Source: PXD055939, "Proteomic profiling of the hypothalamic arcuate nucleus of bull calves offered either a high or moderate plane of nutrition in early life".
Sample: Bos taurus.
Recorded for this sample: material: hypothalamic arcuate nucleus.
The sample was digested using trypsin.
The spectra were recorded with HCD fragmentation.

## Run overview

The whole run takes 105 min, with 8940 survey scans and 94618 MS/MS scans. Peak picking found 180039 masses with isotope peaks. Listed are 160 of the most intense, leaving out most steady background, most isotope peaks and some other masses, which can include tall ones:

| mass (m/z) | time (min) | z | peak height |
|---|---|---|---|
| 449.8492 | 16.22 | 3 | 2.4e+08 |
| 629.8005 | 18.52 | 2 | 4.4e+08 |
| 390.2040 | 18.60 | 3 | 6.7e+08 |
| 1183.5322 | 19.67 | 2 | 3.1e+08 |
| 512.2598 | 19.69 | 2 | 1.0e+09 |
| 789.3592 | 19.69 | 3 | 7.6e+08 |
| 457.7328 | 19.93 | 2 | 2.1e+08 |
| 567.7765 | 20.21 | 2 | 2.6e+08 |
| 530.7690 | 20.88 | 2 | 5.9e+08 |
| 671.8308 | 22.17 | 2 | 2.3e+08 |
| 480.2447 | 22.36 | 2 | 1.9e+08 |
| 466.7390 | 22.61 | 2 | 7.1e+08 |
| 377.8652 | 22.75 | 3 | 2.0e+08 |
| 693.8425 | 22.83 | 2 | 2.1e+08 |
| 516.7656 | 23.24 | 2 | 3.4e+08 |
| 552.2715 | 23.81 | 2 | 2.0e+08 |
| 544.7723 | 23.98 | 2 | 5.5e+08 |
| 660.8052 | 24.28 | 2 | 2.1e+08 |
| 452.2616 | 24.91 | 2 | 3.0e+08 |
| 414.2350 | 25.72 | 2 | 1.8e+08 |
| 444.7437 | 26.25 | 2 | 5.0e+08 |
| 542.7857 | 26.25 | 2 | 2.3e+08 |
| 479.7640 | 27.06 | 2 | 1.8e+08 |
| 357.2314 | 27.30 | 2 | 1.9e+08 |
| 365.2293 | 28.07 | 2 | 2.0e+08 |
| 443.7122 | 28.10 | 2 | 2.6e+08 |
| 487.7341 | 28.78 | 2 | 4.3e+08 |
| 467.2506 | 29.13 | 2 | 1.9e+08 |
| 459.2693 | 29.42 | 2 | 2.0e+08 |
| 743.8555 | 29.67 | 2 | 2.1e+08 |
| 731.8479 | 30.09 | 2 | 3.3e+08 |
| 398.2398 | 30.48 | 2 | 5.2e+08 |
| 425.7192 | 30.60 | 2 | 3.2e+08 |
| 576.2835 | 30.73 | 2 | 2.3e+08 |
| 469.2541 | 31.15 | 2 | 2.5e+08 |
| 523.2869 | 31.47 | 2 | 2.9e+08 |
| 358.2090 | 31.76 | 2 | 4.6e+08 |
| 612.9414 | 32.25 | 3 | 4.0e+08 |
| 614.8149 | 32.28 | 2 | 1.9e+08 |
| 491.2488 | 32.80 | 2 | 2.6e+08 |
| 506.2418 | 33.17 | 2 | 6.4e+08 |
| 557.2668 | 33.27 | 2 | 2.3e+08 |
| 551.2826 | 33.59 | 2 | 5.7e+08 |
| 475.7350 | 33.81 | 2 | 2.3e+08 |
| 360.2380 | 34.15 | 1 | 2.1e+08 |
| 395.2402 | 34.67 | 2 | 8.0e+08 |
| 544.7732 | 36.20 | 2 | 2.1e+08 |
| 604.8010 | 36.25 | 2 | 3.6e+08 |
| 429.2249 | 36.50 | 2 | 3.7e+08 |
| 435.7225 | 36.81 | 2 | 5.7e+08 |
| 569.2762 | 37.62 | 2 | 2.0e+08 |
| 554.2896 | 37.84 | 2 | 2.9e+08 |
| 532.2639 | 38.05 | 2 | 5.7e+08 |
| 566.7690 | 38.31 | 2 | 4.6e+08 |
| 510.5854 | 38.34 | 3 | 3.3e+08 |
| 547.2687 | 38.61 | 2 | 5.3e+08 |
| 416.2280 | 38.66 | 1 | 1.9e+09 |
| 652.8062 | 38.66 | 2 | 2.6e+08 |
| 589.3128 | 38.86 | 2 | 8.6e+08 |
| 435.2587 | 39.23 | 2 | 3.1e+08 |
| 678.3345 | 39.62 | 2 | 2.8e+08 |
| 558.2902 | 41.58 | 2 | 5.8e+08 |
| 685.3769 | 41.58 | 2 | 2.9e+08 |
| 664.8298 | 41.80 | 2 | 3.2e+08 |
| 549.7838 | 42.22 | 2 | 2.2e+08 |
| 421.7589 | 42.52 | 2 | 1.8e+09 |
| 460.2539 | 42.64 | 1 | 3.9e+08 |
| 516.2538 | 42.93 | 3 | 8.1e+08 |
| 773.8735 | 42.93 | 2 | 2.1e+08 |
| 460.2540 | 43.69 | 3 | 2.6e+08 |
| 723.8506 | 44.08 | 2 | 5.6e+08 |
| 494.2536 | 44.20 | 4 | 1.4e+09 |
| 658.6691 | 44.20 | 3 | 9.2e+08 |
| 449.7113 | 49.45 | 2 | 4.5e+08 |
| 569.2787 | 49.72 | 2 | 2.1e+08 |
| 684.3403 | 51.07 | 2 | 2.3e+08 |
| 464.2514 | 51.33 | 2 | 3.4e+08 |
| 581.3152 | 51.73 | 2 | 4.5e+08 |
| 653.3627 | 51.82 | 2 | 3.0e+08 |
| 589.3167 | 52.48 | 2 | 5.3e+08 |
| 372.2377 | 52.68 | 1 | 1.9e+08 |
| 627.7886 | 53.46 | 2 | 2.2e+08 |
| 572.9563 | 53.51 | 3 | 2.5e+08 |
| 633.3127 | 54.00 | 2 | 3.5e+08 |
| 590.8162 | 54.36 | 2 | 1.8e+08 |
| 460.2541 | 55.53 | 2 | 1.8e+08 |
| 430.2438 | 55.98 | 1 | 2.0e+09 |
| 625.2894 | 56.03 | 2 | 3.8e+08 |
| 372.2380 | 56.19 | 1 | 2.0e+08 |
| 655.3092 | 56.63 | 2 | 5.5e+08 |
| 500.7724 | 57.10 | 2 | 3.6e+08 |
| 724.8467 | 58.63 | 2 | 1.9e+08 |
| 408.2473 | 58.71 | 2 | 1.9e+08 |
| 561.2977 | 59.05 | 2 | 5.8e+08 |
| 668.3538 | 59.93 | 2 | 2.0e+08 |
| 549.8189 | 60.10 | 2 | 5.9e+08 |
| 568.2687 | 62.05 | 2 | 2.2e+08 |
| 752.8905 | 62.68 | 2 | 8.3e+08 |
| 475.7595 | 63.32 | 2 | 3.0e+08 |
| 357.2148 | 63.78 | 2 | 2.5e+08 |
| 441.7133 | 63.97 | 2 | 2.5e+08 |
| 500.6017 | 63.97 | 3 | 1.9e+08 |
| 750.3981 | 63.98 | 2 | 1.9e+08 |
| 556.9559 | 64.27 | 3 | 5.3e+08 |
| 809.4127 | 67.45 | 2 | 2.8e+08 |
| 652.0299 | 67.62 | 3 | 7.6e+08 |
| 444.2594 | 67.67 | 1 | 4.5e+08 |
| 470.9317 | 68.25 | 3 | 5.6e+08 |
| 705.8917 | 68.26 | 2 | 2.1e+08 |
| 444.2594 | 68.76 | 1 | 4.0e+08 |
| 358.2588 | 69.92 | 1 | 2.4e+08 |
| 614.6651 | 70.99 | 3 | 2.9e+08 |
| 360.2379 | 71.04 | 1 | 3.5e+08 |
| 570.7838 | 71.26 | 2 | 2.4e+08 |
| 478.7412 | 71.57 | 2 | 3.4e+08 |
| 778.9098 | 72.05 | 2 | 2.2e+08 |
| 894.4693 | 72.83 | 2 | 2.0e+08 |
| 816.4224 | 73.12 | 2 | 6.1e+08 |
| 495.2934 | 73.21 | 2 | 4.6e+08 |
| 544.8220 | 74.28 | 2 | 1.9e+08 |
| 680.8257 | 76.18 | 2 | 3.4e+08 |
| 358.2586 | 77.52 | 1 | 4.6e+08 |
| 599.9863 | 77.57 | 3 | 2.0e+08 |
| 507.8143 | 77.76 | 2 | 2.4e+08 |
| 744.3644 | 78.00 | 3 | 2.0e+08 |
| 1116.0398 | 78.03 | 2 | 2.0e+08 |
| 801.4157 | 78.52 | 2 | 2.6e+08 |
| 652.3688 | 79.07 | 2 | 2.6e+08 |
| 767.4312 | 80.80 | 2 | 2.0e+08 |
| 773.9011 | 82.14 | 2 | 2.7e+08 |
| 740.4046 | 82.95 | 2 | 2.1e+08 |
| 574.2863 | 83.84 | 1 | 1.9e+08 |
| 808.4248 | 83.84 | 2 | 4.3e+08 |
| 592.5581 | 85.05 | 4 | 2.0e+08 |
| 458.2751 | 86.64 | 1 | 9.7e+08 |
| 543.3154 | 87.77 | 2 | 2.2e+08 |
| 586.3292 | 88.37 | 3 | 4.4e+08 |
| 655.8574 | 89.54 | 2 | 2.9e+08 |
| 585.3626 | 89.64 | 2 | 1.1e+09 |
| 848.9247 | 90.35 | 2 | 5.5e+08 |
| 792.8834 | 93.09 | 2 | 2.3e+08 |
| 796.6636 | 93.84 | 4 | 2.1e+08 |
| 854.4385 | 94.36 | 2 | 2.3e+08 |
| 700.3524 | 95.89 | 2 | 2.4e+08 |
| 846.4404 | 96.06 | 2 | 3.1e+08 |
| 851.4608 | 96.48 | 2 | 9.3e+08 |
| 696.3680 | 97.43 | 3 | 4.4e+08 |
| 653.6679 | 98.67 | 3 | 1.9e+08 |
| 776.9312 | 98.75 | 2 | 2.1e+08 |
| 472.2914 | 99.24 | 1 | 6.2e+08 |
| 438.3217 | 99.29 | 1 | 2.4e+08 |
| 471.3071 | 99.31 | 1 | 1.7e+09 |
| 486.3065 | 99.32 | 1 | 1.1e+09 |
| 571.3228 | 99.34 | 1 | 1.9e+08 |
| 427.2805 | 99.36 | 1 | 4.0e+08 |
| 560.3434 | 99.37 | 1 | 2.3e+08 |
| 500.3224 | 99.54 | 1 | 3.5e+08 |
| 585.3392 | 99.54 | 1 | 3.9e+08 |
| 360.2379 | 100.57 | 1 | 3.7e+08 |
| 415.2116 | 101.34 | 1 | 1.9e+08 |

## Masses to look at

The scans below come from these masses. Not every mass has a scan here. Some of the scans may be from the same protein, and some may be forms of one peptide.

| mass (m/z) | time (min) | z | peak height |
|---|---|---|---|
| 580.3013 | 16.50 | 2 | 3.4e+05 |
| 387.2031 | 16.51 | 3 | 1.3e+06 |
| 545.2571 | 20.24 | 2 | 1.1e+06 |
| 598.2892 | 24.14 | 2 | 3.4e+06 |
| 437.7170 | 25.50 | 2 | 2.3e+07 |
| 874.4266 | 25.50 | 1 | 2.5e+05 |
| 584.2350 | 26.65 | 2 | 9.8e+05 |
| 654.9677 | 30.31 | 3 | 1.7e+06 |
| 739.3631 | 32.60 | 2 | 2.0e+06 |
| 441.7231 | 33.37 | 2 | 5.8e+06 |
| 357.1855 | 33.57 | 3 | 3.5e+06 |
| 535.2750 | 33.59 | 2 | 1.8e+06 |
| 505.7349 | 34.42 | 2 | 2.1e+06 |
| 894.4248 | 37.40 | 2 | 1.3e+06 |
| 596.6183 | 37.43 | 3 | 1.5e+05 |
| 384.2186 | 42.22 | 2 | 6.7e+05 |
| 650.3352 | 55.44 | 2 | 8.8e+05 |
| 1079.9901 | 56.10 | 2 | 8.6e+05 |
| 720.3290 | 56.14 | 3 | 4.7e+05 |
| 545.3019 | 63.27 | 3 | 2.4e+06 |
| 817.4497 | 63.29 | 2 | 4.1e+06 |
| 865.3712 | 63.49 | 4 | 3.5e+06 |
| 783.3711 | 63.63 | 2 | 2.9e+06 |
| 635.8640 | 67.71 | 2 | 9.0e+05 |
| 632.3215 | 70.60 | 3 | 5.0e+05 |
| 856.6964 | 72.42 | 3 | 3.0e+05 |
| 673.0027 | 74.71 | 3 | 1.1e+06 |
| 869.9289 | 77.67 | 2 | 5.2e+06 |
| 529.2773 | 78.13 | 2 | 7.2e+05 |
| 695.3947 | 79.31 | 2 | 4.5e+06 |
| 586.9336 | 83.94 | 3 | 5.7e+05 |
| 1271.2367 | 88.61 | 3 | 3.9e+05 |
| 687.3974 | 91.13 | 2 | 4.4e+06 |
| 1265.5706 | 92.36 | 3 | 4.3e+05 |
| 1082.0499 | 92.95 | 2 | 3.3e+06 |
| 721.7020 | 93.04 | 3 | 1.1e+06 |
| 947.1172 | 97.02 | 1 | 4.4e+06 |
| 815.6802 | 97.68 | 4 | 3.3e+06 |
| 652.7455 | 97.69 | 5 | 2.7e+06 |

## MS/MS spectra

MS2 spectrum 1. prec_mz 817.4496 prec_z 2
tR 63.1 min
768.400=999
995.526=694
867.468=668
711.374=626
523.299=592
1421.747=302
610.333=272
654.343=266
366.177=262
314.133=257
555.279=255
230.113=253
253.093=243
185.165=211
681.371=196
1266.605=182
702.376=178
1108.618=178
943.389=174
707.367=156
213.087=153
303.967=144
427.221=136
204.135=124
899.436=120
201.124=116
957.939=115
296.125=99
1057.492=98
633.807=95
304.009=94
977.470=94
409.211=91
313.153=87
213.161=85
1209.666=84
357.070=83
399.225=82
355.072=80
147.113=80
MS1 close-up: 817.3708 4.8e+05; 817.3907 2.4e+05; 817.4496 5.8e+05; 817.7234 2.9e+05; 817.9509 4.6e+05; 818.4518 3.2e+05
ID: VLPDTLQVSASPPGPR (confidence 0.99)
Protein: Immunoglobulin superfamily member 8 (IGSF8, F1MTR4)
Identified fragments: y5 = 523.299; y6 = 610.333; y7 = 681.371; y8 = 768.400; y9 = 867.468; y10 = 995.526; y11 = 1108.618; y12 = 1209.666; y14 = 1421.747; y14++ = 711.374; b2 = 213.161; y13-NH3++ = 654.343; y14-H2O++ = 702.376; a2 = 185.165; int(PD) = 213.087; int(LPDT) = 427.221; int(PDTLQ) = 555.279

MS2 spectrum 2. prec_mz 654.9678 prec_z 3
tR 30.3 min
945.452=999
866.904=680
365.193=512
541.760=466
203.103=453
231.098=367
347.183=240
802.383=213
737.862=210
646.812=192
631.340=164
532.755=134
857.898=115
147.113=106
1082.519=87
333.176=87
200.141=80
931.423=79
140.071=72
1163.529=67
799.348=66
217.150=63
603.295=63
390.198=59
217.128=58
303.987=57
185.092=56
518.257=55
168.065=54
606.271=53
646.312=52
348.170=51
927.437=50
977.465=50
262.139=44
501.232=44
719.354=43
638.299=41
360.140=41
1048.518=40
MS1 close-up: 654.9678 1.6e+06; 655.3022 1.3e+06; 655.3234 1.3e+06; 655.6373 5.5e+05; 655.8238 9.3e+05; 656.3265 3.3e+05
ID: TEEEGERGSDEILQNEK (confidence 0.99)
Protein: Caldesmon 1 (CALD1, A0AAA9TRW0)
Identified fragments: y1 = 147.113; y3 = 390.198; y4 = 518.257; y5 = 631.340; y13++ = 737.862; y14++ = 802.383; y15++ = 866.904; y16++ = 931.423; b2 = 231.098; b3 = 360.140; y4-NH3 = 501.232; y15-H2O++ = 857.898; a2 = 203.103

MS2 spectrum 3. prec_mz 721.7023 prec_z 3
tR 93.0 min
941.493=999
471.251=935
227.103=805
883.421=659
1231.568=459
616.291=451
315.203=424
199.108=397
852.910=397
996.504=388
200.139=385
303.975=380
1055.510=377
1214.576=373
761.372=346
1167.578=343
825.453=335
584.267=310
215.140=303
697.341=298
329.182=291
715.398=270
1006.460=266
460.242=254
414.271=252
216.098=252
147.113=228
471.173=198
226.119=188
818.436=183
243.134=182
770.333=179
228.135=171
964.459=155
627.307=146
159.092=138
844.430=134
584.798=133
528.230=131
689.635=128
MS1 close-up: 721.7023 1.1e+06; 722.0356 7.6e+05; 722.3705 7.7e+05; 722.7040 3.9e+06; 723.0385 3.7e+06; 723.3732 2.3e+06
ID: IPEDEIWLPEPESVDVPAK (confidence 0.98)
Protein: Amine oxidase [flavin-containing] B (MAOB, P56560)
Identified fragments: y1 = 147.113; y3 = 315.203; y4 = 414.271; y7 = 715.398; y9 = 941.493; y9++ = 471.251; b6 = 697.341; b7 = 883.421; b8 = 996.504; y2-H2O = 200.139; int(PE-CO) = 199.108; int(EI-CO) = 215.140; int(PE) = 227.103; int(EI) = 243.134; int(PEDE) = 471.173; int(PESVD) = 528.230; int(PEDEIW) = 770.333; immonium W = 159.092

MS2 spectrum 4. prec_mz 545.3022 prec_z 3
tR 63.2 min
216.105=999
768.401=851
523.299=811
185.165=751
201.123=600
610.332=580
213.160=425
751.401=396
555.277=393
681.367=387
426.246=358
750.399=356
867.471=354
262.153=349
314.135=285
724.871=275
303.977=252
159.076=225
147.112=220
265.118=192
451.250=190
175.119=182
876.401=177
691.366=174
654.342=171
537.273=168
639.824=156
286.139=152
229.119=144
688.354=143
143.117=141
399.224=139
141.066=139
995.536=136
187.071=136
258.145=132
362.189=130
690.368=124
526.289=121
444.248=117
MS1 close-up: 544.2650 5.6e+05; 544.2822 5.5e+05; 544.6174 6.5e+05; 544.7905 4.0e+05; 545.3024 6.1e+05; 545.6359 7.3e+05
Same neutral mass as scan 1, at another charge and at about the same time. Shared peaks include scan 1's b2, y5, y6, y7, y8, y9 and y10.
ID: VLPDTLQVSASPPGPR (confidence 0.99)
Protein: Immunoglobulin superfamily member 8 (IGSF8, F1MTR4)
Identified fragments: y1 = 175.119; y4 = 426.246; y5 = 523.299; y5++ = 262.153; y6 = 610.332; y7 = 681.367; y8 = 768.401; y9 = 867.471; y10 = 995.536; b2 = 213.160; b5 = 526.289; y13-NH3++ = 654.342; b7-NH3 = 750.399; a2 = 185.165; int(SA-H2O) = 141.066; int(SA) = 159.076; int(VSA) = 258.145; int(PDT) = 314.135; int(PDTLQ) = 555.277

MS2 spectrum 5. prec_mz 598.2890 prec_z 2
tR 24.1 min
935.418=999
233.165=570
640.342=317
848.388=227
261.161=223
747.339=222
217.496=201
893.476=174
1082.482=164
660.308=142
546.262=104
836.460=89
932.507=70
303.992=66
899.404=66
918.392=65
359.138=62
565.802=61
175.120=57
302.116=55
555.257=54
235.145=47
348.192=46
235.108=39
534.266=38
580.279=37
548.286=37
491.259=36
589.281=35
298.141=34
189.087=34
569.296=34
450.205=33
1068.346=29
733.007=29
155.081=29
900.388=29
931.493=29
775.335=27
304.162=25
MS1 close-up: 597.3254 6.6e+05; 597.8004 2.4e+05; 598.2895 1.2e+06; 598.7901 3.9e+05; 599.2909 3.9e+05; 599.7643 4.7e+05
ID: IFSTSNGGQER (confidence 0.99)
Protein: Amine oxidase [flavin-containing] B (MAOB, P56560)
Identified fragments: y1 = 175.120; y2 = 304.162; y5 = 546.262; y6 = 660.308; y7 = 747.339; y8 = 848.388; y9 = 935.418; y10 = 1082.482; b2 = 261.161; b3 = 348.192; y9-NH3 = 918.392; a2 = 233.165; prec-H2O++ = 589.281; int(ST) = 189.087; int(FS) = 235.108

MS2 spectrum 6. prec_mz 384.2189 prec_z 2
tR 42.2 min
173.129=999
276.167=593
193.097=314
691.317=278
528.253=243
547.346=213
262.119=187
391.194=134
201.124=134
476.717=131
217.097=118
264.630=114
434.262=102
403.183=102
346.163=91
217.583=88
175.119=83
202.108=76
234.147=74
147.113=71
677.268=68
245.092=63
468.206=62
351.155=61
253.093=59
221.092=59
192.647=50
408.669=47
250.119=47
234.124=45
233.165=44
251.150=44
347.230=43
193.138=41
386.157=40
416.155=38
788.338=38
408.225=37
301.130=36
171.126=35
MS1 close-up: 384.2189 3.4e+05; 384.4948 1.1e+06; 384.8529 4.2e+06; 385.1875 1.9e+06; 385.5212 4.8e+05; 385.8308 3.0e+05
ID: GYLSLSK (confidence 0.99)
Protein: Phosphatidylserine lipase ABHD16A (ABHD16A, Q1JPD2)
Identified fragments: y1 = 147.113; y2 = 234.147; y3 = 347.230; y4 = 434.262; y5 = 547.346; b2 = 221.092; a2 = 193.097

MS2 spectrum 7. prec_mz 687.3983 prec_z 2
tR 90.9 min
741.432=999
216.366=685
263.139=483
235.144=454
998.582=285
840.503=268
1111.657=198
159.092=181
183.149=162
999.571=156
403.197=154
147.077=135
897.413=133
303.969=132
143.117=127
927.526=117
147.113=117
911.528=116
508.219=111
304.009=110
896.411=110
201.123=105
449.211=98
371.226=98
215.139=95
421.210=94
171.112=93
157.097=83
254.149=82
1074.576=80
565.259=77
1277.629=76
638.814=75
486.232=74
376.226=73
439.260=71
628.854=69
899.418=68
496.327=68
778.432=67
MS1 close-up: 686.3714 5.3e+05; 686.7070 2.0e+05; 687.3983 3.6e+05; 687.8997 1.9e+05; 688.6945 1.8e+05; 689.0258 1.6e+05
ID: YVISAVPPVLGMK (confidence 0.99)
Protein: Amine oxidase [flavin-containing] B (MAOB, P56560)
Identified fragments: y1 = 147.113; y7 = 741.432; y7++ = 371.226; y8 = 840.503; y9 = 911.528; y10 = 998.582; y11 = 1111.657; b2 = 263.139; b3 = 376.226; a2 = 235.144; int(AV-CO) = 143.117; int(AV) = 171.112; int(IS) = 201.123

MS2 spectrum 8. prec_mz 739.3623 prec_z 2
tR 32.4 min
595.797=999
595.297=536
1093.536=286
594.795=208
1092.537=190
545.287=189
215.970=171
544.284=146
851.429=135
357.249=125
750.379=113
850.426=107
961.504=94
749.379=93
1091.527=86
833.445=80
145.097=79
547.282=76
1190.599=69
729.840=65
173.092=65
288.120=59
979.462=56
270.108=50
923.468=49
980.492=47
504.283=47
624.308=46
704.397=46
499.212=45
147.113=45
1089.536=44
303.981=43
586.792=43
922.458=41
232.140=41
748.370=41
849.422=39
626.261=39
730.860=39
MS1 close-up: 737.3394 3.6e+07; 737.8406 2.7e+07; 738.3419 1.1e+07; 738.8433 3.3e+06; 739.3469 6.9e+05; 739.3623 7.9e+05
ID: TADTQQETVM[Oxidation]PLK (confidence 0.99)
Protein: Caldesmon 1 (CALD1, A0AAA9TRW0)
Identified fragments: y1 = 147.113; y3 = 357.249; y4 = 504.283; y6 = 704.397; y7 = 833.445; y8 = 961.504; y9++ = 545.287; y10 = 1190.599; y10++ = 595.797; b2 = 173.092; b3 = 288.120; y10-H2O++ = 586.792; b3-H2O = 270.108; b5-H2O = 499.212; a2 = 145.097; prec-NH3++ = 730.860

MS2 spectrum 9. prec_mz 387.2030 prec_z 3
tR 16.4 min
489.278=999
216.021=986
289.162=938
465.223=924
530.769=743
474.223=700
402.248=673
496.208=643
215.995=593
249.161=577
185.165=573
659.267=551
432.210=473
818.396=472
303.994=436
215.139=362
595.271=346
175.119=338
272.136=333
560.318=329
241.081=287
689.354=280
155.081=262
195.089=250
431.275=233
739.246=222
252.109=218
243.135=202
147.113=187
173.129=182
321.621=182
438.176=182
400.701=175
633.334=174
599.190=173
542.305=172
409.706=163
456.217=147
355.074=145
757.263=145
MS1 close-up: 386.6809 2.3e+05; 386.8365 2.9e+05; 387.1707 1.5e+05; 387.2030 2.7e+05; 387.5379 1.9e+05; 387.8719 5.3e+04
ID: VLEEEEQRK (confidence 0.99)
Protein: Caldesmon 1 (CALD1, A0AAA9TRW0)
Identified fragments: y1 = 147.113; y3 = 431.275; y4 = 560.318; y5 = 689.354; y6 = 818.396; y6++ = 409.706; y7++ = 474.223; y8++ = 530.769; y4-H2O = 542.305; y6-H2O++ = 400.701; y7-H2O++ = 465.223; a2 = 185.165

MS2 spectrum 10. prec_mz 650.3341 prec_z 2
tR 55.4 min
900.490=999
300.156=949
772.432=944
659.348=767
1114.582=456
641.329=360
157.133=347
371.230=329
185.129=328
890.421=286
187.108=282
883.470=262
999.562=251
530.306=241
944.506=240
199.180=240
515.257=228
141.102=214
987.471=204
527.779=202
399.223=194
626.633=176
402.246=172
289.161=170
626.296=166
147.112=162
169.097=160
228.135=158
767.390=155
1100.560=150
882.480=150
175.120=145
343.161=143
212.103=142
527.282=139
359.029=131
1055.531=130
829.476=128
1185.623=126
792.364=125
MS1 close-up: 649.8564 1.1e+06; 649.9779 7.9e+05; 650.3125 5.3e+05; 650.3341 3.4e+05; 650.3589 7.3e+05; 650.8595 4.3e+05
ID: QALGYLEQSYK (confidence 0.90)
Protein: Nuclear pore complex protein Nup93 (NUP93, A5PJZ5)
Identified fragments: y1 = 147.112; y6 = 767.390; y8 = 987.471; y9 = 1100.560; b5-H2O = 515.257; prec-H2O++ = 641.329
Another precursor seems to contribute: LADVQIEQLNR, charge 2, m/z 649.86; its peaks: y1 = 175.120; b2 = 185.129; y2 = 289.161; b3 = 300.156; b4 = 399.223; y3 = 402.246; b5 = 527.282; y4 = 530.306; y5 = 659.348; y6 = 772.432; y7 = 900.490; y8 = 999.562; y9 = 1114.582; y10 = 1185.623

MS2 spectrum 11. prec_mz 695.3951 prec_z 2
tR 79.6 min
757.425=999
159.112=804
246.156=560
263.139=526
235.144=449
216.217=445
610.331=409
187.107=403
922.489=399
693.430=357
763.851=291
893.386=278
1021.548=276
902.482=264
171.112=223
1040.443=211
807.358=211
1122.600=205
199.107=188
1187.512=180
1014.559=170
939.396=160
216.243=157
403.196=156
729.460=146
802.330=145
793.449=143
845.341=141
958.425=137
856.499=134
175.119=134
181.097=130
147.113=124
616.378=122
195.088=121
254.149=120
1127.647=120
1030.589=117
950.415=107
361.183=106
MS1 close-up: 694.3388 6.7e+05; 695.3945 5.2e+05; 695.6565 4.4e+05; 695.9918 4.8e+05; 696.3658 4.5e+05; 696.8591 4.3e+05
Relative to scan 7, the neutral mass is about 15.99 Da heavier. Shared peaks include that scan's b2 and y1. Shifted by that mass: scan 7's y7 to 757.425, y8 to 856.499, y10 to 1014.559, y11 to 1127.647.
ID: YVISAVPPVLGM[Oxidation]K (confidence 0.90)
Protein: Amine oxidase [flavin-containing] B (MAOB, P56560)
Identified fragments: y1 = 147.113; y7 = 757.425; y8 = 856.499; y10 = 1014.559; y11 = 1127.647; b2 = 263.139; y7-CH4SO = 693.430; a2 = 235.144
Another precursor seems to contribute: SVIGDSPELFTHYYDDAR, charge 3, m/z 695.66; its peaks: y1 = 175.119; b2 = 187.107; y2 = 246.156; y3 = 361.183; y6 = 802.330; y7 = 939.396; y8 = 1040.443; y9 = 1187.512

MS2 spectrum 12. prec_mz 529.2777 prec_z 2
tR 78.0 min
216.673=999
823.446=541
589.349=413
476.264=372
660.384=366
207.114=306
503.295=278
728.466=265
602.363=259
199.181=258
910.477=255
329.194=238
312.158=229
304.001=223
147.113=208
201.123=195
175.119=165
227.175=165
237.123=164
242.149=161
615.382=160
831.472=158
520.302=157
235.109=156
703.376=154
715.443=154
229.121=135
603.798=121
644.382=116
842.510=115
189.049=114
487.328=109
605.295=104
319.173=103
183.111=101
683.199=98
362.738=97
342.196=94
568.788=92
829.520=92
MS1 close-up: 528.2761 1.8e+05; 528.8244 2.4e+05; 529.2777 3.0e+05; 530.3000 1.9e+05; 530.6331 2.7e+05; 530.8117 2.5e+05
ID: FSYAIFGPR (confidence 0.99)
Protein: Immunoglobulin superfamily member 8 (IGSF8, F1MTR4)
Identified fragments: y1 = 175.119; y3 = 329.194; y4 = 476.264; y5 = 589.349; y6 = 660.384; y7 = 823.446; y8 = 910.477; b2 = 235.109; a2 = 207.114

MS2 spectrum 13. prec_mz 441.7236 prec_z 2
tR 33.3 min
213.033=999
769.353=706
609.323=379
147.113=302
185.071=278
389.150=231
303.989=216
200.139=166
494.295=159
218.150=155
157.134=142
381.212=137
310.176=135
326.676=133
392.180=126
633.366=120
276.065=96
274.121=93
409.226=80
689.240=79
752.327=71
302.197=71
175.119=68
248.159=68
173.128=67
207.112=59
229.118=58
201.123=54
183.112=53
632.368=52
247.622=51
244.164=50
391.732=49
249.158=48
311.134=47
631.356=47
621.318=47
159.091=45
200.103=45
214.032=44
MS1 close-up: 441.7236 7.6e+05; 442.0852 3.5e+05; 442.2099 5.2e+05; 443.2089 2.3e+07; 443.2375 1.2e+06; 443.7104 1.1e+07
ID: LC[Carbamidomethyl]DLYAK (confidence 0.99)
Protein: Amine oxidase [flavin-containing] B (MAOB, P56560)
Identified fragments: y1 = 147.113; y2 = 218.150; y3 = 381.212; y4 = 494.295; y5 = 609.323; y6 = 769.353; b2 = 274.121; b3 = 389.150; y2-H2O = 200.139; y2-NH3 = 201.123; y6-NH3 = 752.327; int(DLY) = 392.180

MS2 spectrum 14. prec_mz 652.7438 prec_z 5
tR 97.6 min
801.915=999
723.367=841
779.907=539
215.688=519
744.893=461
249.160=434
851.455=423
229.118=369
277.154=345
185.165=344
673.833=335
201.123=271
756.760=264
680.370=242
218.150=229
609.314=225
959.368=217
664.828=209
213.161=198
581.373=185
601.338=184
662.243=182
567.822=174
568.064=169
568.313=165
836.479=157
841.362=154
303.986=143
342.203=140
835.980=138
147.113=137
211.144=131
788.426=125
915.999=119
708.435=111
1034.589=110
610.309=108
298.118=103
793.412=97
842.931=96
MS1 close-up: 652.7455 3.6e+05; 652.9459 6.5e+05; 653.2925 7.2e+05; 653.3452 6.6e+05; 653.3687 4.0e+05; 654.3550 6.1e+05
ID: LERPVIHIDQTGENVLVETLNHELYEAK (confidence 0.90)
Protein: Amine oxidase [flavin-containing] B (MAOB, P56560)
Identified fragments: y1 = 147.113; y2 = 218.150; y10++ = 609.314; y11++ = 673.833; y12++ = 723.367; y13++ = 779.907; b6 = 708.435; b10++ = 601.338; b12++ = 680.370; b13++ = 744.893; b14++ = 801.915; b15++ = 851.455; y2-NH3 = 201.123; y11-H2O++ = 664.828; b15-NH3++ = 842.931; int(VI-CO) = 185.165; int(VI) = 213.161; int(ID) = 229.118; int(LY-CO) = 249.160; int(LY) = 277.154; int(LVE) = 342.203

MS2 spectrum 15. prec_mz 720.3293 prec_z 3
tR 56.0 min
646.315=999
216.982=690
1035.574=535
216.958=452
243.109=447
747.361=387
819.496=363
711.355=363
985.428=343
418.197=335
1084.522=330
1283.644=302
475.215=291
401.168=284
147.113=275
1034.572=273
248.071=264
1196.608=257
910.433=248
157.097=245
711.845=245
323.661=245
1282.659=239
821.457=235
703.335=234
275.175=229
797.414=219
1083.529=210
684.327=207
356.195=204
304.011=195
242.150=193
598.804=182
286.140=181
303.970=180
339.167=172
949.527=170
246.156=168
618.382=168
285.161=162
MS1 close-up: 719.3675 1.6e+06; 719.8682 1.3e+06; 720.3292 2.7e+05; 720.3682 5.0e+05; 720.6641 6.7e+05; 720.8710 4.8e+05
ID: LQAQDAGIYEC[Carbamidomethyl]YTPSTDAR (confidence 0.90)
Protein: Immunoglobulin superfamily member 8 (IGSF8, F1MTR4)
Identified fragments: y2 = 246.156; y6 = 646.315; y6++ = 323.661; y7 = 747.361; y8 = 910.433; b2 = 242.150; b7 = 684.327; b8 = 797.414; int(TPS) = 286.140; int(PSTD) = 401.168

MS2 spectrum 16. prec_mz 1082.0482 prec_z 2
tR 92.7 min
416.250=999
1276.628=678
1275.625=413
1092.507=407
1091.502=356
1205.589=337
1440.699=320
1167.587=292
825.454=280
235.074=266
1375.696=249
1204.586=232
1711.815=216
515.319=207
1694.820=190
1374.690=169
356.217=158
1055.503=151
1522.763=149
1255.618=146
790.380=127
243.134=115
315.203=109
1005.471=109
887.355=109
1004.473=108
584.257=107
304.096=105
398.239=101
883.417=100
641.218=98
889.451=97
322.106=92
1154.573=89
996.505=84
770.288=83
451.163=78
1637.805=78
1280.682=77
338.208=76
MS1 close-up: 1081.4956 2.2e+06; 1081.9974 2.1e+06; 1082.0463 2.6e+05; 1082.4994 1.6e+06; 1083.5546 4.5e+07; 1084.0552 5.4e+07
Same neutral mass as scan 3, in a different charge state and at about the same time. Recurring here: that scan's b7, b8 and y3.
ID: IPEDEIWLPEPESVDVPAK (confidence 0.60)
Protein: Amine oxidase [flavin-containing] B (MAOB, P56560), if the peptide is right
Identified fragments: y3 = 315.203; y11 = 1167.587; y12 = 1280.682; b5 = 584.257; b7 = 883.417; b8 = 996.505; b10-H2O = 1204.586; b10-H2O isotope = 1205.589

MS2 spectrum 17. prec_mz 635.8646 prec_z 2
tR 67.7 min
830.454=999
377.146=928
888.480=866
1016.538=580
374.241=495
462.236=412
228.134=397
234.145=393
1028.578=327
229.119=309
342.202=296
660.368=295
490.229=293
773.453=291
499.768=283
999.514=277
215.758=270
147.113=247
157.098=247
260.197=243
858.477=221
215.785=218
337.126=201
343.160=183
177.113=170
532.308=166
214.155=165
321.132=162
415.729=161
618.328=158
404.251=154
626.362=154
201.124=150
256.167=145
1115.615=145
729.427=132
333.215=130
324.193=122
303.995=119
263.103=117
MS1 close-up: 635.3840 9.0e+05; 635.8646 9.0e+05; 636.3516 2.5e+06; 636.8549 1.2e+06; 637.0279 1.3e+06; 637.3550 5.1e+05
ID: EVLVPQGPLYR (confidence 0.85)
Protein: Immunoglobulin superfamily member 8 (IGSF8, F1MTR4)
Identified fragments: y7 = 830.454; y7++ = 415.729; b2 = 229.119; b3 = 342.202; b3-H2O = 324.193; a2 = 201.124

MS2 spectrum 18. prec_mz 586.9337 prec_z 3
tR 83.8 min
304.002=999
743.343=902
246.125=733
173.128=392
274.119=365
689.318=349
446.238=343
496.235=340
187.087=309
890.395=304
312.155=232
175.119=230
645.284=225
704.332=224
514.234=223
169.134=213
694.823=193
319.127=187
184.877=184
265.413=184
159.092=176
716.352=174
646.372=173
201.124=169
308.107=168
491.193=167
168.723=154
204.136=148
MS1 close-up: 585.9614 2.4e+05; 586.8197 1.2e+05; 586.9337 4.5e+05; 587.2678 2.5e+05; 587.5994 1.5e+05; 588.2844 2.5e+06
ID: SWPVDFHWEEPSSR (confidence 0.99)
Protein: Phosphatidylserine lipase ABHD16A (ABHD16A, Q1JPD2)
Identified fragments: y1 = 175.119; y4 = 446.238; y7 = 890.395; y8++ = 514.234; y10++ = 645.284; y11++ = 694.823; y12++ = 743.343; b2 = 274.119; a2 = 246.125; int(PVD) = 312.155; immonium W = 159.092

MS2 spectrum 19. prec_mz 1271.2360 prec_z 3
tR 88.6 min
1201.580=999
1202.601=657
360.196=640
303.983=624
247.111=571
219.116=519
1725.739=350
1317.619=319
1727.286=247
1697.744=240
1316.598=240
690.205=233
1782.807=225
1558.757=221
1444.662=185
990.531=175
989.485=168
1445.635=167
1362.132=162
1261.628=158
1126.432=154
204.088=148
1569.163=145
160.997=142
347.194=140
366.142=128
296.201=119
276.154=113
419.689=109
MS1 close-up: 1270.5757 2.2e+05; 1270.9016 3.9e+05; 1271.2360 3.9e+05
ID: M[Oxidation]VLGGAQADDAGTYHC[Carbamidomethyl]TATEWIQDPDGSWAQIAEK with an M+3 precursor (confidence 0.30); or M[Oxidation]VLGGAQADDAGTYHC[Carbamidomethyl]TATEWIQ[Deamidated]DPDGSWAQIAEK with an M+2 precursor (confidence 0.25)
A deamidated peptide is hard to tell from a heavier isotope of the unmodified one.
Protein: Immunoglobulin superfamily member 8 (IGSF8, F1MTR4), if the peptide is right
Identified fragments (best match): y2 = 276.154; y3 = 347.194; y9 = 989.485; y11 = 1201.580; y12 = 1316.598; y13 = 1444.662; b2 = 247.111; b3 = 360.196; a2 = 219.116

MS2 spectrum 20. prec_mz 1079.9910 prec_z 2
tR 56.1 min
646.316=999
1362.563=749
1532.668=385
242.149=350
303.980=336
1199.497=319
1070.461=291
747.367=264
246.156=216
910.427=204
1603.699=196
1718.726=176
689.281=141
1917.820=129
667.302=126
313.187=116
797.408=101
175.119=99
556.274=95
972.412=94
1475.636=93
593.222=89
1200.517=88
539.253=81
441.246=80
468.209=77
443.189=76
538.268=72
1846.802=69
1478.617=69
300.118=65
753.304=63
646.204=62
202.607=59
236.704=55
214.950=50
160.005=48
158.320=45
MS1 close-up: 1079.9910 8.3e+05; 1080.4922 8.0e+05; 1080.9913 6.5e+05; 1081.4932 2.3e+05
Same neutral mass as scan 15, at another charge and at about the same time. Shared peaks include that scan's b2, b8, y2, y6, y7 and y8.
ID: LQAQDAGIYEC[Carbamidomethyl]YTPSTDAR (confidence 0.99)
Protein: Immunoglobulin superfamily member 8 (IGSF8, F1MTR4)
Identified fragments: y1 = 175.119; y2 = 246.156; y6 = 646.316; y7 = 747.367; y8 = 910.427; y9 = 1070.461; y10 = 1199.497; y11 = 1362.563; y12 = 1475.636; y13 = 1532.668; y14 = 1603.699; y15 = 1718.726; y16 = 1846.802; y17 = 1917.820; b2 = 242.149; b3 = 313.187; b4 = 441.246; b5 = 556.274; b8 = 797.408; b5-H2O = 538.268; b5-NH3 = 539.253; b7-NH3 = 667.302; int(QAQD) = 443.189

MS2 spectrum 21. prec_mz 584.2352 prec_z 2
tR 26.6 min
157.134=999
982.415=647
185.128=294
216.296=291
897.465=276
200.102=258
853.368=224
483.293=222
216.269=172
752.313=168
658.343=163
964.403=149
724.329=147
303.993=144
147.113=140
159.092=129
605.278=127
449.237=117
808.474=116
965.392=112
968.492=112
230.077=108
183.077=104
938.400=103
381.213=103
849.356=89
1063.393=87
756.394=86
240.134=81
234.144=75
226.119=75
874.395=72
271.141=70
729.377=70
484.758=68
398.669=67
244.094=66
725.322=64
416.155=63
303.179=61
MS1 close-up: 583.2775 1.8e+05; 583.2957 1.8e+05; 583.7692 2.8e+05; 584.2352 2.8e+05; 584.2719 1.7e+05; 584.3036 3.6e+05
ID: NDWM[Oxidation]EAEEK (confidence 0.90)
Protein: Caldesmon 1 (CALD1, A0AAA9TRW0)
Identified fragments: y1 = 147.113; y5 = 605.278; y6 = 752.313; y7 = 938.400; b2 = 230.077; b3 = 416.155; y7-CH4SO = 874.395; immonium W = 159.092

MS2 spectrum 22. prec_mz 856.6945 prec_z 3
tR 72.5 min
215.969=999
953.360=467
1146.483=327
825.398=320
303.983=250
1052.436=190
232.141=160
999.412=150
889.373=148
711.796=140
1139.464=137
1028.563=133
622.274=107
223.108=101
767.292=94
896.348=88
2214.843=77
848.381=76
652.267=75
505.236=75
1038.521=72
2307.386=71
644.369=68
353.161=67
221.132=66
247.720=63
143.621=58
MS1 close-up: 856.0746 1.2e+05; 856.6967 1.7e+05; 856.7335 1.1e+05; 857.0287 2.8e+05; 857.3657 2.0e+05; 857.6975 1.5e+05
ID: SYQAEHGPEFPWSVGEDM[Oxidation]SADGR (confidence 0.99)
Protein: Phosphatidylserine lipase ABHD16A (ABHD16A, Q1JPD2)
Identified fragments: y2 = 232.141; y5 = 505.236; y6 = 652.267; y7 = 767.292; y8 = 896.348; y9 = 953.360; y10 = 1052.436; y11 = 1139.464; y13++ = 711.796; b9 = 999.412; b10 = 1146.483; b11++ = 622.274; y16-H2O++ = 889.373; a2 = 223.108

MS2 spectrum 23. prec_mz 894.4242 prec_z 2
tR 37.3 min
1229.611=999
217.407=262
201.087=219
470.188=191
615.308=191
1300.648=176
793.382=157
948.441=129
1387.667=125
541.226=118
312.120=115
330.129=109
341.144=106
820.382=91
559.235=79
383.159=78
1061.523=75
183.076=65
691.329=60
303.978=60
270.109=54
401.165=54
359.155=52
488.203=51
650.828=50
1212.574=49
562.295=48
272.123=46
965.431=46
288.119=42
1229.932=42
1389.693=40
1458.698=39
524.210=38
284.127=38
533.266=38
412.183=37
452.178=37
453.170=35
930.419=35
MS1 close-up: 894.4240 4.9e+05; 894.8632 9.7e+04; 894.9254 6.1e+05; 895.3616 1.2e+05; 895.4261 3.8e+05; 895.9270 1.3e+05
ID: EAEASAPALQEESSVNR (confidence 0.99)
Protein: PHD finger protein 24 (PHF24, E1BJ48)
Identified fragments: y5 = 562.295; y6 = 691.329; y7 = 820.382; y8 = 948.441; y9 = 1061.523; y11 = 1229.611; y11++ = 615.308; y12 = 1300.648; y12++ = 650.828; y13 = 1387.667; b2 = 201.087; b3 = 330.129; b4 = 401.165; b5 = 488.203; b6 = 559.235; y8-H2O = 930.419; y11-NH3 = 1212.574; b2-H2O = 183.076; b3-H2O = 312.120; b4-H2O = 383.159; b5-H2O = 470.188; b6-H2O = 541.226; int(EAS-H2O) = 270.109; int(AEA) = 272.123; int(EAS) = 288.119; int(AEAS) = 359.155

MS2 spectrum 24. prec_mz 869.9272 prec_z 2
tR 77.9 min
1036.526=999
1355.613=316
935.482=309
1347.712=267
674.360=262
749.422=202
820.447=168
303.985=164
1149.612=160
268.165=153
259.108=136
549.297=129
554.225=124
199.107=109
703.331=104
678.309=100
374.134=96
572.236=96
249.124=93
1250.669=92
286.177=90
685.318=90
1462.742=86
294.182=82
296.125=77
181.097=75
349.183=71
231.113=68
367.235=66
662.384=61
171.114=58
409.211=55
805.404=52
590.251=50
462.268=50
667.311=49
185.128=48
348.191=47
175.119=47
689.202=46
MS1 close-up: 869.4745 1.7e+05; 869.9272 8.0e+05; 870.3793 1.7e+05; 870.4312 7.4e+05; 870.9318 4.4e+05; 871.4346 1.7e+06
ID: EFDPTITDASLSLSSR (confidence 0.99)
Protein: Caldesmon 1 (CALD1, A0AAA9TRW0)
Identified fragments: y1 = 175.119; y3 = 349.183; y4 = 462.268; y5 = 549.297; y6 = 662.384; y7 = 749.422; y8 = 820.447; y9 = 935.482; y10 = 1036.526; y11 = 1149.612; y12 = 1250.669; y13 = 1347.712; y13++ = 674.360; y14 = 1462.742; y15++ = 805.404; b5 = 590.251; b6 = 703.331; b2-H2O = 259.108; b3-H2O = 374.134; b5-H2O = 572.236; b6-H2O = 685.318; a2 = 249.124; int(PT-CO) = 171.114; int(PT-H2O) = 181.097; int(PT) = 199.107

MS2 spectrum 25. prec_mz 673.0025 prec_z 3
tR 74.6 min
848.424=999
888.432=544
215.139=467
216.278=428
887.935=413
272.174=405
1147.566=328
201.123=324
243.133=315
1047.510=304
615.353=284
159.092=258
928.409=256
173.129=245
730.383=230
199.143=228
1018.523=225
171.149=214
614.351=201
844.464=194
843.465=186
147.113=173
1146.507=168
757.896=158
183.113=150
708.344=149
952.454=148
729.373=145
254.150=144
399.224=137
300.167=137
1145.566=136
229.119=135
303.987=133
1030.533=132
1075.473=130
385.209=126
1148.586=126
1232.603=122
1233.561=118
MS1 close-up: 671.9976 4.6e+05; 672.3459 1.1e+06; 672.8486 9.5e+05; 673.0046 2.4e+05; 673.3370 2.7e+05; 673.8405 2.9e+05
ID: LEEMVNRLDQEVAEVDK (confidence 0.90)
Protein: Tumor susceptibility 101 (TSG101, A0AAA9SNC1)
Identified fragments: y1 = 147.113; y10 = 1145.566; y13++ = 757.896; y15++ = 887.935; y16++ = 952.454; b2 = 243.133; a2 = 215.139; y15++ isotope = 888.432
Another precursor seems to contribute: VVEGLPINDFSR, charge 2, m/z 673.36; its peaks: b2 = 199.143; b4 = 385.209; y7 = 848.424; y9 = 1018.523; y10 = 1147.566

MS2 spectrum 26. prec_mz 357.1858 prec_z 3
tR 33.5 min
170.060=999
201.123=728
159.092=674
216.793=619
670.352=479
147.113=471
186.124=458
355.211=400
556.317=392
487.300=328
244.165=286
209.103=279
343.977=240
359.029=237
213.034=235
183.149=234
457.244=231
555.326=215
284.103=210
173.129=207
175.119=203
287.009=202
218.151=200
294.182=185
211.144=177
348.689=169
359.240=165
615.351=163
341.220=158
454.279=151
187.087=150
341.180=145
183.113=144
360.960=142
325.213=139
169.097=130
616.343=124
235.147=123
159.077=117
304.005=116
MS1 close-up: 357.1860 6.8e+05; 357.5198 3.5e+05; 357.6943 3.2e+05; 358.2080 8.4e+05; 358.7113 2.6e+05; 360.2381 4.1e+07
ID: WNVDTVHAK (confidence 0.99)
Protein: Parvin alpha (PARVA, A0AAA9SJN2)
Identified fragments: y1 = 147.113; y2 = 218.151; y3 = 355.211; y4 = 454.279; y5 = 555.326; y6 = 670.352; y2-NH3 = 201.123; b2-NH3 = 284.103; immonium W = 159.092

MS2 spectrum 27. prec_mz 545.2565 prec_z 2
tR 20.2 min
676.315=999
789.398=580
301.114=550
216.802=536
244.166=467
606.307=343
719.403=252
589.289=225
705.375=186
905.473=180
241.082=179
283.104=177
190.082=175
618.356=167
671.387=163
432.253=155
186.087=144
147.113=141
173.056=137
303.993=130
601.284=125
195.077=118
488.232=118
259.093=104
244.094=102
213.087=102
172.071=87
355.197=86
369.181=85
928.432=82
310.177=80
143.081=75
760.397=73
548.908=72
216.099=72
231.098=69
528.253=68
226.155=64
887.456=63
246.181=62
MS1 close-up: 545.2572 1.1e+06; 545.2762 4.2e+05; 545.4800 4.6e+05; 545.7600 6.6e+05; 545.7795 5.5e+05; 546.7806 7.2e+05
ID: N[Deamidated]GQISTDEPK (confidence 0.98)
Protein: Caldesmon 1 (CALD1, A0AAA9TRW0)
Identified fragments: y1 = 147.113; y2 = 244.166; y4 = 488.232; y5 = 589.289; y6 = 676.315; y7 = 789.398; b2 = 173.056; b3 = 301.114; y2-H2O = 226.155; y3-H2O = 355.197; b3-H2O = 283.104; int(GQ) = 186.087

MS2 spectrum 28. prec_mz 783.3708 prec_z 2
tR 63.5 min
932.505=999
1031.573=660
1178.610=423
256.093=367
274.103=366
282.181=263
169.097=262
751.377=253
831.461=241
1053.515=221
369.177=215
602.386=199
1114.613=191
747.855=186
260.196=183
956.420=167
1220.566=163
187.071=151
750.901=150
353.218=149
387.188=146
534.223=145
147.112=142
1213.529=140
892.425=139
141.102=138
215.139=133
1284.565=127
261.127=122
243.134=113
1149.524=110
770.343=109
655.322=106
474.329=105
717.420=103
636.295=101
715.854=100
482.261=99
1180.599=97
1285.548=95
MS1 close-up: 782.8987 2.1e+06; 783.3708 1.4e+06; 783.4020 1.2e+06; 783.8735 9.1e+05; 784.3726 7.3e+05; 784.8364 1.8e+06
ID: APLAEQWDLM[Oxidation]TM[Oxidation]K (confidence 0.99)
Protein: Amine oxidase [flavin-containing] B (MAOB, P56560)
Identified fragments: y1 = 147.112; y5 = 655.322; y6 = 770.343; y7 = 956.420; y9 = 1213.529; y10 = 1284.565; y12++ = 747.855; b2 = 169.097; b3 = 282.181; b4 = 353.218; b5 = 482.261; y7-CH4SO = 892.425; y8-NH3++ = 534.223; y9-CH4SO = 1149.524; y10-CH4SO = 1220.566; y12-CH4SO++ = 715.854; a2 = 141.102; prec-CH4SO++ = 751.377
Another precursor seems to contribute: DASLM[Oxidation]VTNDGATILK, charge 2, m/z 782.90; its peaks: b2 = 187.071; y2 = 260.196; b3 = 274.103; b4 = 387.188; y4 = 474.329; y6 = 602.386; y7 = 717.420; y8 = 831.461; y9 = 932.505; y10 = 1031.573; y11 = 1178.610

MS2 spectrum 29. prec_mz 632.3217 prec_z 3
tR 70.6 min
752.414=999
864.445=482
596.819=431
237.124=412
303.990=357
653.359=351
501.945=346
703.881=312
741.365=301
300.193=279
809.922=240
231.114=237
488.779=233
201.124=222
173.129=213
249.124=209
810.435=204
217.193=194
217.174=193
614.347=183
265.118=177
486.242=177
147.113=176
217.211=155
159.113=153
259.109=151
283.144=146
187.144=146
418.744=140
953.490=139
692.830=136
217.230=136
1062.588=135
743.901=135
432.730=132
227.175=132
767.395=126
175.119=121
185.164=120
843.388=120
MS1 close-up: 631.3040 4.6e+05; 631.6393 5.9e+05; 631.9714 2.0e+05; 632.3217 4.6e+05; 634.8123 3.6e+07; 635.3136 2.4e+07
ID: EFDPTITDASLSLSSRR (confidence 0.90)
Protein: Caldesmon 1 (CALD1, A0AAA9TRW0)
Identified fragments: y1 = 175.119; y9++ = 488.779; y11++ = 596.819; y12++ = 653.359; y13++ = 703.881; y14++ = 752.414; y14+++ = 501.945; y15++ = 809.922; y14-NH3++ = 743.901; b2-H2O = 259.109; a2 = 249.124

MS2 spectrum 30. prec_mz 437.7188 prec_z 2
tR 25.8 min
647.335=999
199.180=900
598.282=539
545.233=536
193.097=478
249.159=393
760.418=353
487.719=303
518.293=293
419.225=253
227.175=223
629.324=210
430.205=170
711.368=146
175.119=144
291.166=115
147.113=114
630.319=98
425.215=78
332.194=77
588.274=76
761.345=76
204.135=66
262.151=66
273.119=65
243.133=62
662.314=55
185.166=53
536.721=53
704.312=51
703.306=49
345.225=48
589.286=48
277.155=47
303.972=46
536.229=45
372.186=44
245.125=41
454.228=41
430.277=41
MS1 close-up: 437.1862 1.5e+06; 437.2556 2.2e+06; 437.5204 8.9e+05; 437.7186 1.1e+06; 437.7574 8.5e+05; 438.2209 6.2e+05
ID: YLGSYSGK (confidence 0.95)
Protein: Immunoglobulin superfamily member 8 (IGSF8, F1MTR4)
Identified fragments: y1 = 147.113; y2 = 204.135; y3 = 291.166; y4 = 454.228; y6 = 598.282; y7 = 711.368; b2 = 277.155; a2 = 249.159

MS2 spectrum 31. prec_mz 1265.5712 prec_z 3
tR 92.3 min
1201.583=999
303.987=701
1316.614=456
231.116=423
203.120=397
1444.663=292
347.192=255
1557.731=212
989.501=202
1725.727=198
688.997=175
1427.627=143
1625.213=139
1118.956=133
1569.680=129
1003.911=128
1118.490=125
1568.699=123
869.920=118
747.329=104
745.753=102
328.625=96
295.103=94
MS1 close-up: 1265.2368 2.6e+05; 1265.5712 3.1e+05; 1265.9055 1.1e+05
ID: MVLGGAQADDAGTYHC[Carbamidomethyl]TATEWIQDPDGSWAQIAEK with an M+2 precursor (confidence 0.60)
Protein: Immunoglobulin superfamily member 8 (IGSF8, F1MTR4), if the peptide is right
Identified fragments: y3 = 347.192; y9 = 989.501; y11 = 1201.583; y12 = 1316.614; y13 = 1444.663; y14 = 1557.731; y28++ = 1568.699; b2 = 231.116; b21++ = 1118.490; y13-NH3 = 1427.627; a2 = 203.120

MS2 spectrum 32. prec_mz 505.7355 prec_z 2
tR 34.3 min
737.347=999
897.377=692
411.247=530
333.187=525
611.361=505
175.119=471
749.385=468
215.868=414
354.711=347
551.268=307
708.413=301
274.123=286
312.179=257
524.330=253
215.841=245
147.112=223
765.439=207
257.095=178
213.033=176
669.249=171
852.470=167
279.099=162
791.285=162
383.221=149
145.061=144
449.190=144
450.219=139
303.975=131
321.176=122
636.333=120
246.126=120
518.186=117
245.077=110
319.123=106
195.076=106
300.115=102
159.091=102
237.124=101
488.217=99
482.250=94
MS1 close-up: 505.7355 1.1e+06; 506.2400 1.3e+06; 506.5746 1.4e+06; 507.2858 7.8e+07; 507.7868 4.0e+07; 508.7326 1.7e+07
ID: IC[Carbamidomethyl]WTESSK (confidence 0.99)
Protein: Amine oxidase [flavin-containing] B (MAOB, P56560)
Identified fragments: y1 = 147.112; y3 = 321.176; y4 = 450.219; y5 = 551.268; y6 = 737.347; y7 = 897.377; y7++ = 449.190; b2 = 274.123; a2 = 246.126; immonium W = 159.091
Another precursor seems to contribute: QEYDESGPSIVHR, charge 3, m/z 506.24; its peaks: y1 = 175.119; y2 = 312.179; y3 = 411.247; y4 = 524.330; y5 = 611.361; y6 = 708.413; y7 = 765.439; y8 = 852.470

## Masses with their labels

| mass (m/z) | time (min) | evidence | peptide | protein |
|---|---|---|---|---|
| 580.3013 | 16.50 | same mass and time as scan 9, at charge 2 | VLEEEEQRK | CALD1 |
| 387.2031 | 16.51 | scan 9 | VLEEEEQRK | CALD1 |
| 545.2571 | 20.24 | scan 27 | N[Deamidated]GQISTDEPK | CALD1 |
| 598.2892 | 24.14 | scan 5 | IFSTSNGGQER | MAOB |
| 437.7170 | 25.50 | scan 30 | YLGSYSGK | IGSF8 |
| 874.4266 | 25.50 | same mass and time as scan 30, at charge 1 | YLGSYSGK | IGSF8 |
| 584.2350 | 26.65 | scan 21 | NDWM[Oxidation]EAEEK | CALD1 |
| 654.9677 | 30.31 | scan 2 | TEEEGERGSDEILQNEK | CALD1 |
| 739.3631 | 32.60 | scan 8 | TADTQQETVM[Oxidation]PLK | CALD1 |
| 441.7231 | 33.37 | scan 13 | LC[Carbamidomethyl]DLYAK | MAOB |
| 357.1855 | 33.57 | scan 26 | WNVDTVHAK | PARVA |
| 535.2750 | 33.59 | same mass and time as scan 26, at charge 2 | WNVDTVHAK | PARVA |
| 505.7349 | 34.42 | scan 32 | IC[Carbamidomethyl]WTESSK | MAOB |
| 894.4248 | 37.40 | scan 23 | EAEASAPALQEESSVNR | PHF24 |
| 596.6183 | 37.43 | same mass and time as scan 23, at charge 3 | EAEASAPALQEESSVNR | PHF24 |
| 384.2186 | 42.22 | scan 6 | GYLSLSK | ABHD16A |
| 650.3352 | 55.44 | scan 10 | QALGYLEQSYK | NUP93 |
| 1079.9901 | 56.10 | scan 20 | LQAQDAGIYEC[Carbamidomethyl]YTPSTDAR | IGSF8 |
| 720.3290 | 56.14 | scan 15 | LQAQDAGIYEC[Carbamidomethyl]YTPSTDAR | IGSF8 |
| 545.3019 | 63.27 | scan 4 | VLPDTLQVSASPPGPR | IGSF8 |
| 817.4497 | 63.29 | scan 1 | VLPDTLQVSASPPGPR | IGSF8 |
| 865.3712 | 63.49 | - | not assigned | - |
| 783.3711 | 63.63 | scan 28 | APLAEQWDLM[Oxidation]TM[Oxidation]K | MAOB |
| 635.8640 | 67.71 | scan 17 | EVLVPQGPLYR | IGSF8 |
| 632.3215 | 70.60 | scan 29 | EFDPTITDASLSLSSRR | CALD1 |
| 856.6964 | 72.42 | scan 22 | SYQAEHGPEFPWSVGEDM[Oxidation]SADGR | ABHD16A |
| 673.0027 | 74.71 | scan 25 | LEEMVNRLDQEVAEVDK | TSG101 |
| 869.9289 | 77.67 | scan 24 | EFDPTITDASLSLSSR | CALD1 |
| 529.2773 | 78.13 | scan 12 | FSYAIFGPR | IGSF8 |
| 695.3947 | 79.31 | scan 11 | YVISAVPPVLGM[Oxidation]K | MAOB |
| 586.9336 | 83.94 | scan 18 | SWPVDFHWEEPSSR | ABHD16A |
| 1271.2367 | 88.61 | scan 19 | M[Oxidation]VLGGAQADDAGTYHC[Carbamidomethyl]TATEWIQDPDGSWAQIAEK with an M+3 precursor (only a guess) | IGSF8, if the peptide is right |
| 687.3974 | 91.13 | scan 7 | YVISAVPPVLGMK | MAOB |
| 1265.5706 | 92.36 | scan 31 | MVLGGAQADDAGTYHC[Carbamidomethyl]TATEWIQDPDGSWAQIAEK with an M+2 precursor (uncertain) | IGSF8, if the peptide is right |
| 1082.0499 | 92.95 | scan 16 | IPEDEIWLPEPESVDVPAK (uncertain) | MAOB, if the peptide is right |
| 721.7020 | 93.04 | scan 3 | IPEDEIWLPEPESVDVPAK | MAOB |
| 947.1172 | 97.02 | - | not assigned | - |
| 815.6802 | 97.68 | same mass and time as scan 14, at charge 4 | LERPVIHIDQTGENVLVETLNHELYEAK | MAOB |
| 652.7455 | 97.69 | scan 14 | LERPVIHIDQTGENVLVETLNHELYEAK | MAOB |

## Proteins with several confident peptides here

- Scans 1, 4, 12, 15, 17, 20 and 30: 5 peptides of Immunoglobulin superfamily member 8 (IGSF8, F1MTR4). These scans cover residues 26-36, 83-91, 114-140 and 145-160 of its 610 residues. Scans 19 and 31 may belong here too.
- Scans 2, 8, 9, 21, 24, 27 and 29: 7 peptides of Caldesmon 1 (CALD1, A0AAA9TRW0). These scans cover residues 120-136, 175-183, 216-255 and 575-583 of its 790 residues.
- Scans 3, 5, 7, 11, 13, 14, 28 and 32: 7 peptides of Amine oxidase [flavin-containing] B (MAOB, P56560). These scans cover residues 137-149, 155-162, 198-208, 231-271, 364-370 and 457-475 of its 520 residues. Scan 16 may belong here too.
- Scans 6, 18 and 22: 3 peptides of Phosphatidylserine lipase ABHD16A (ABHD16A, Q1JPD2). These scans cover residues 86-92, 155-168 and 502-524 of its 558 residues.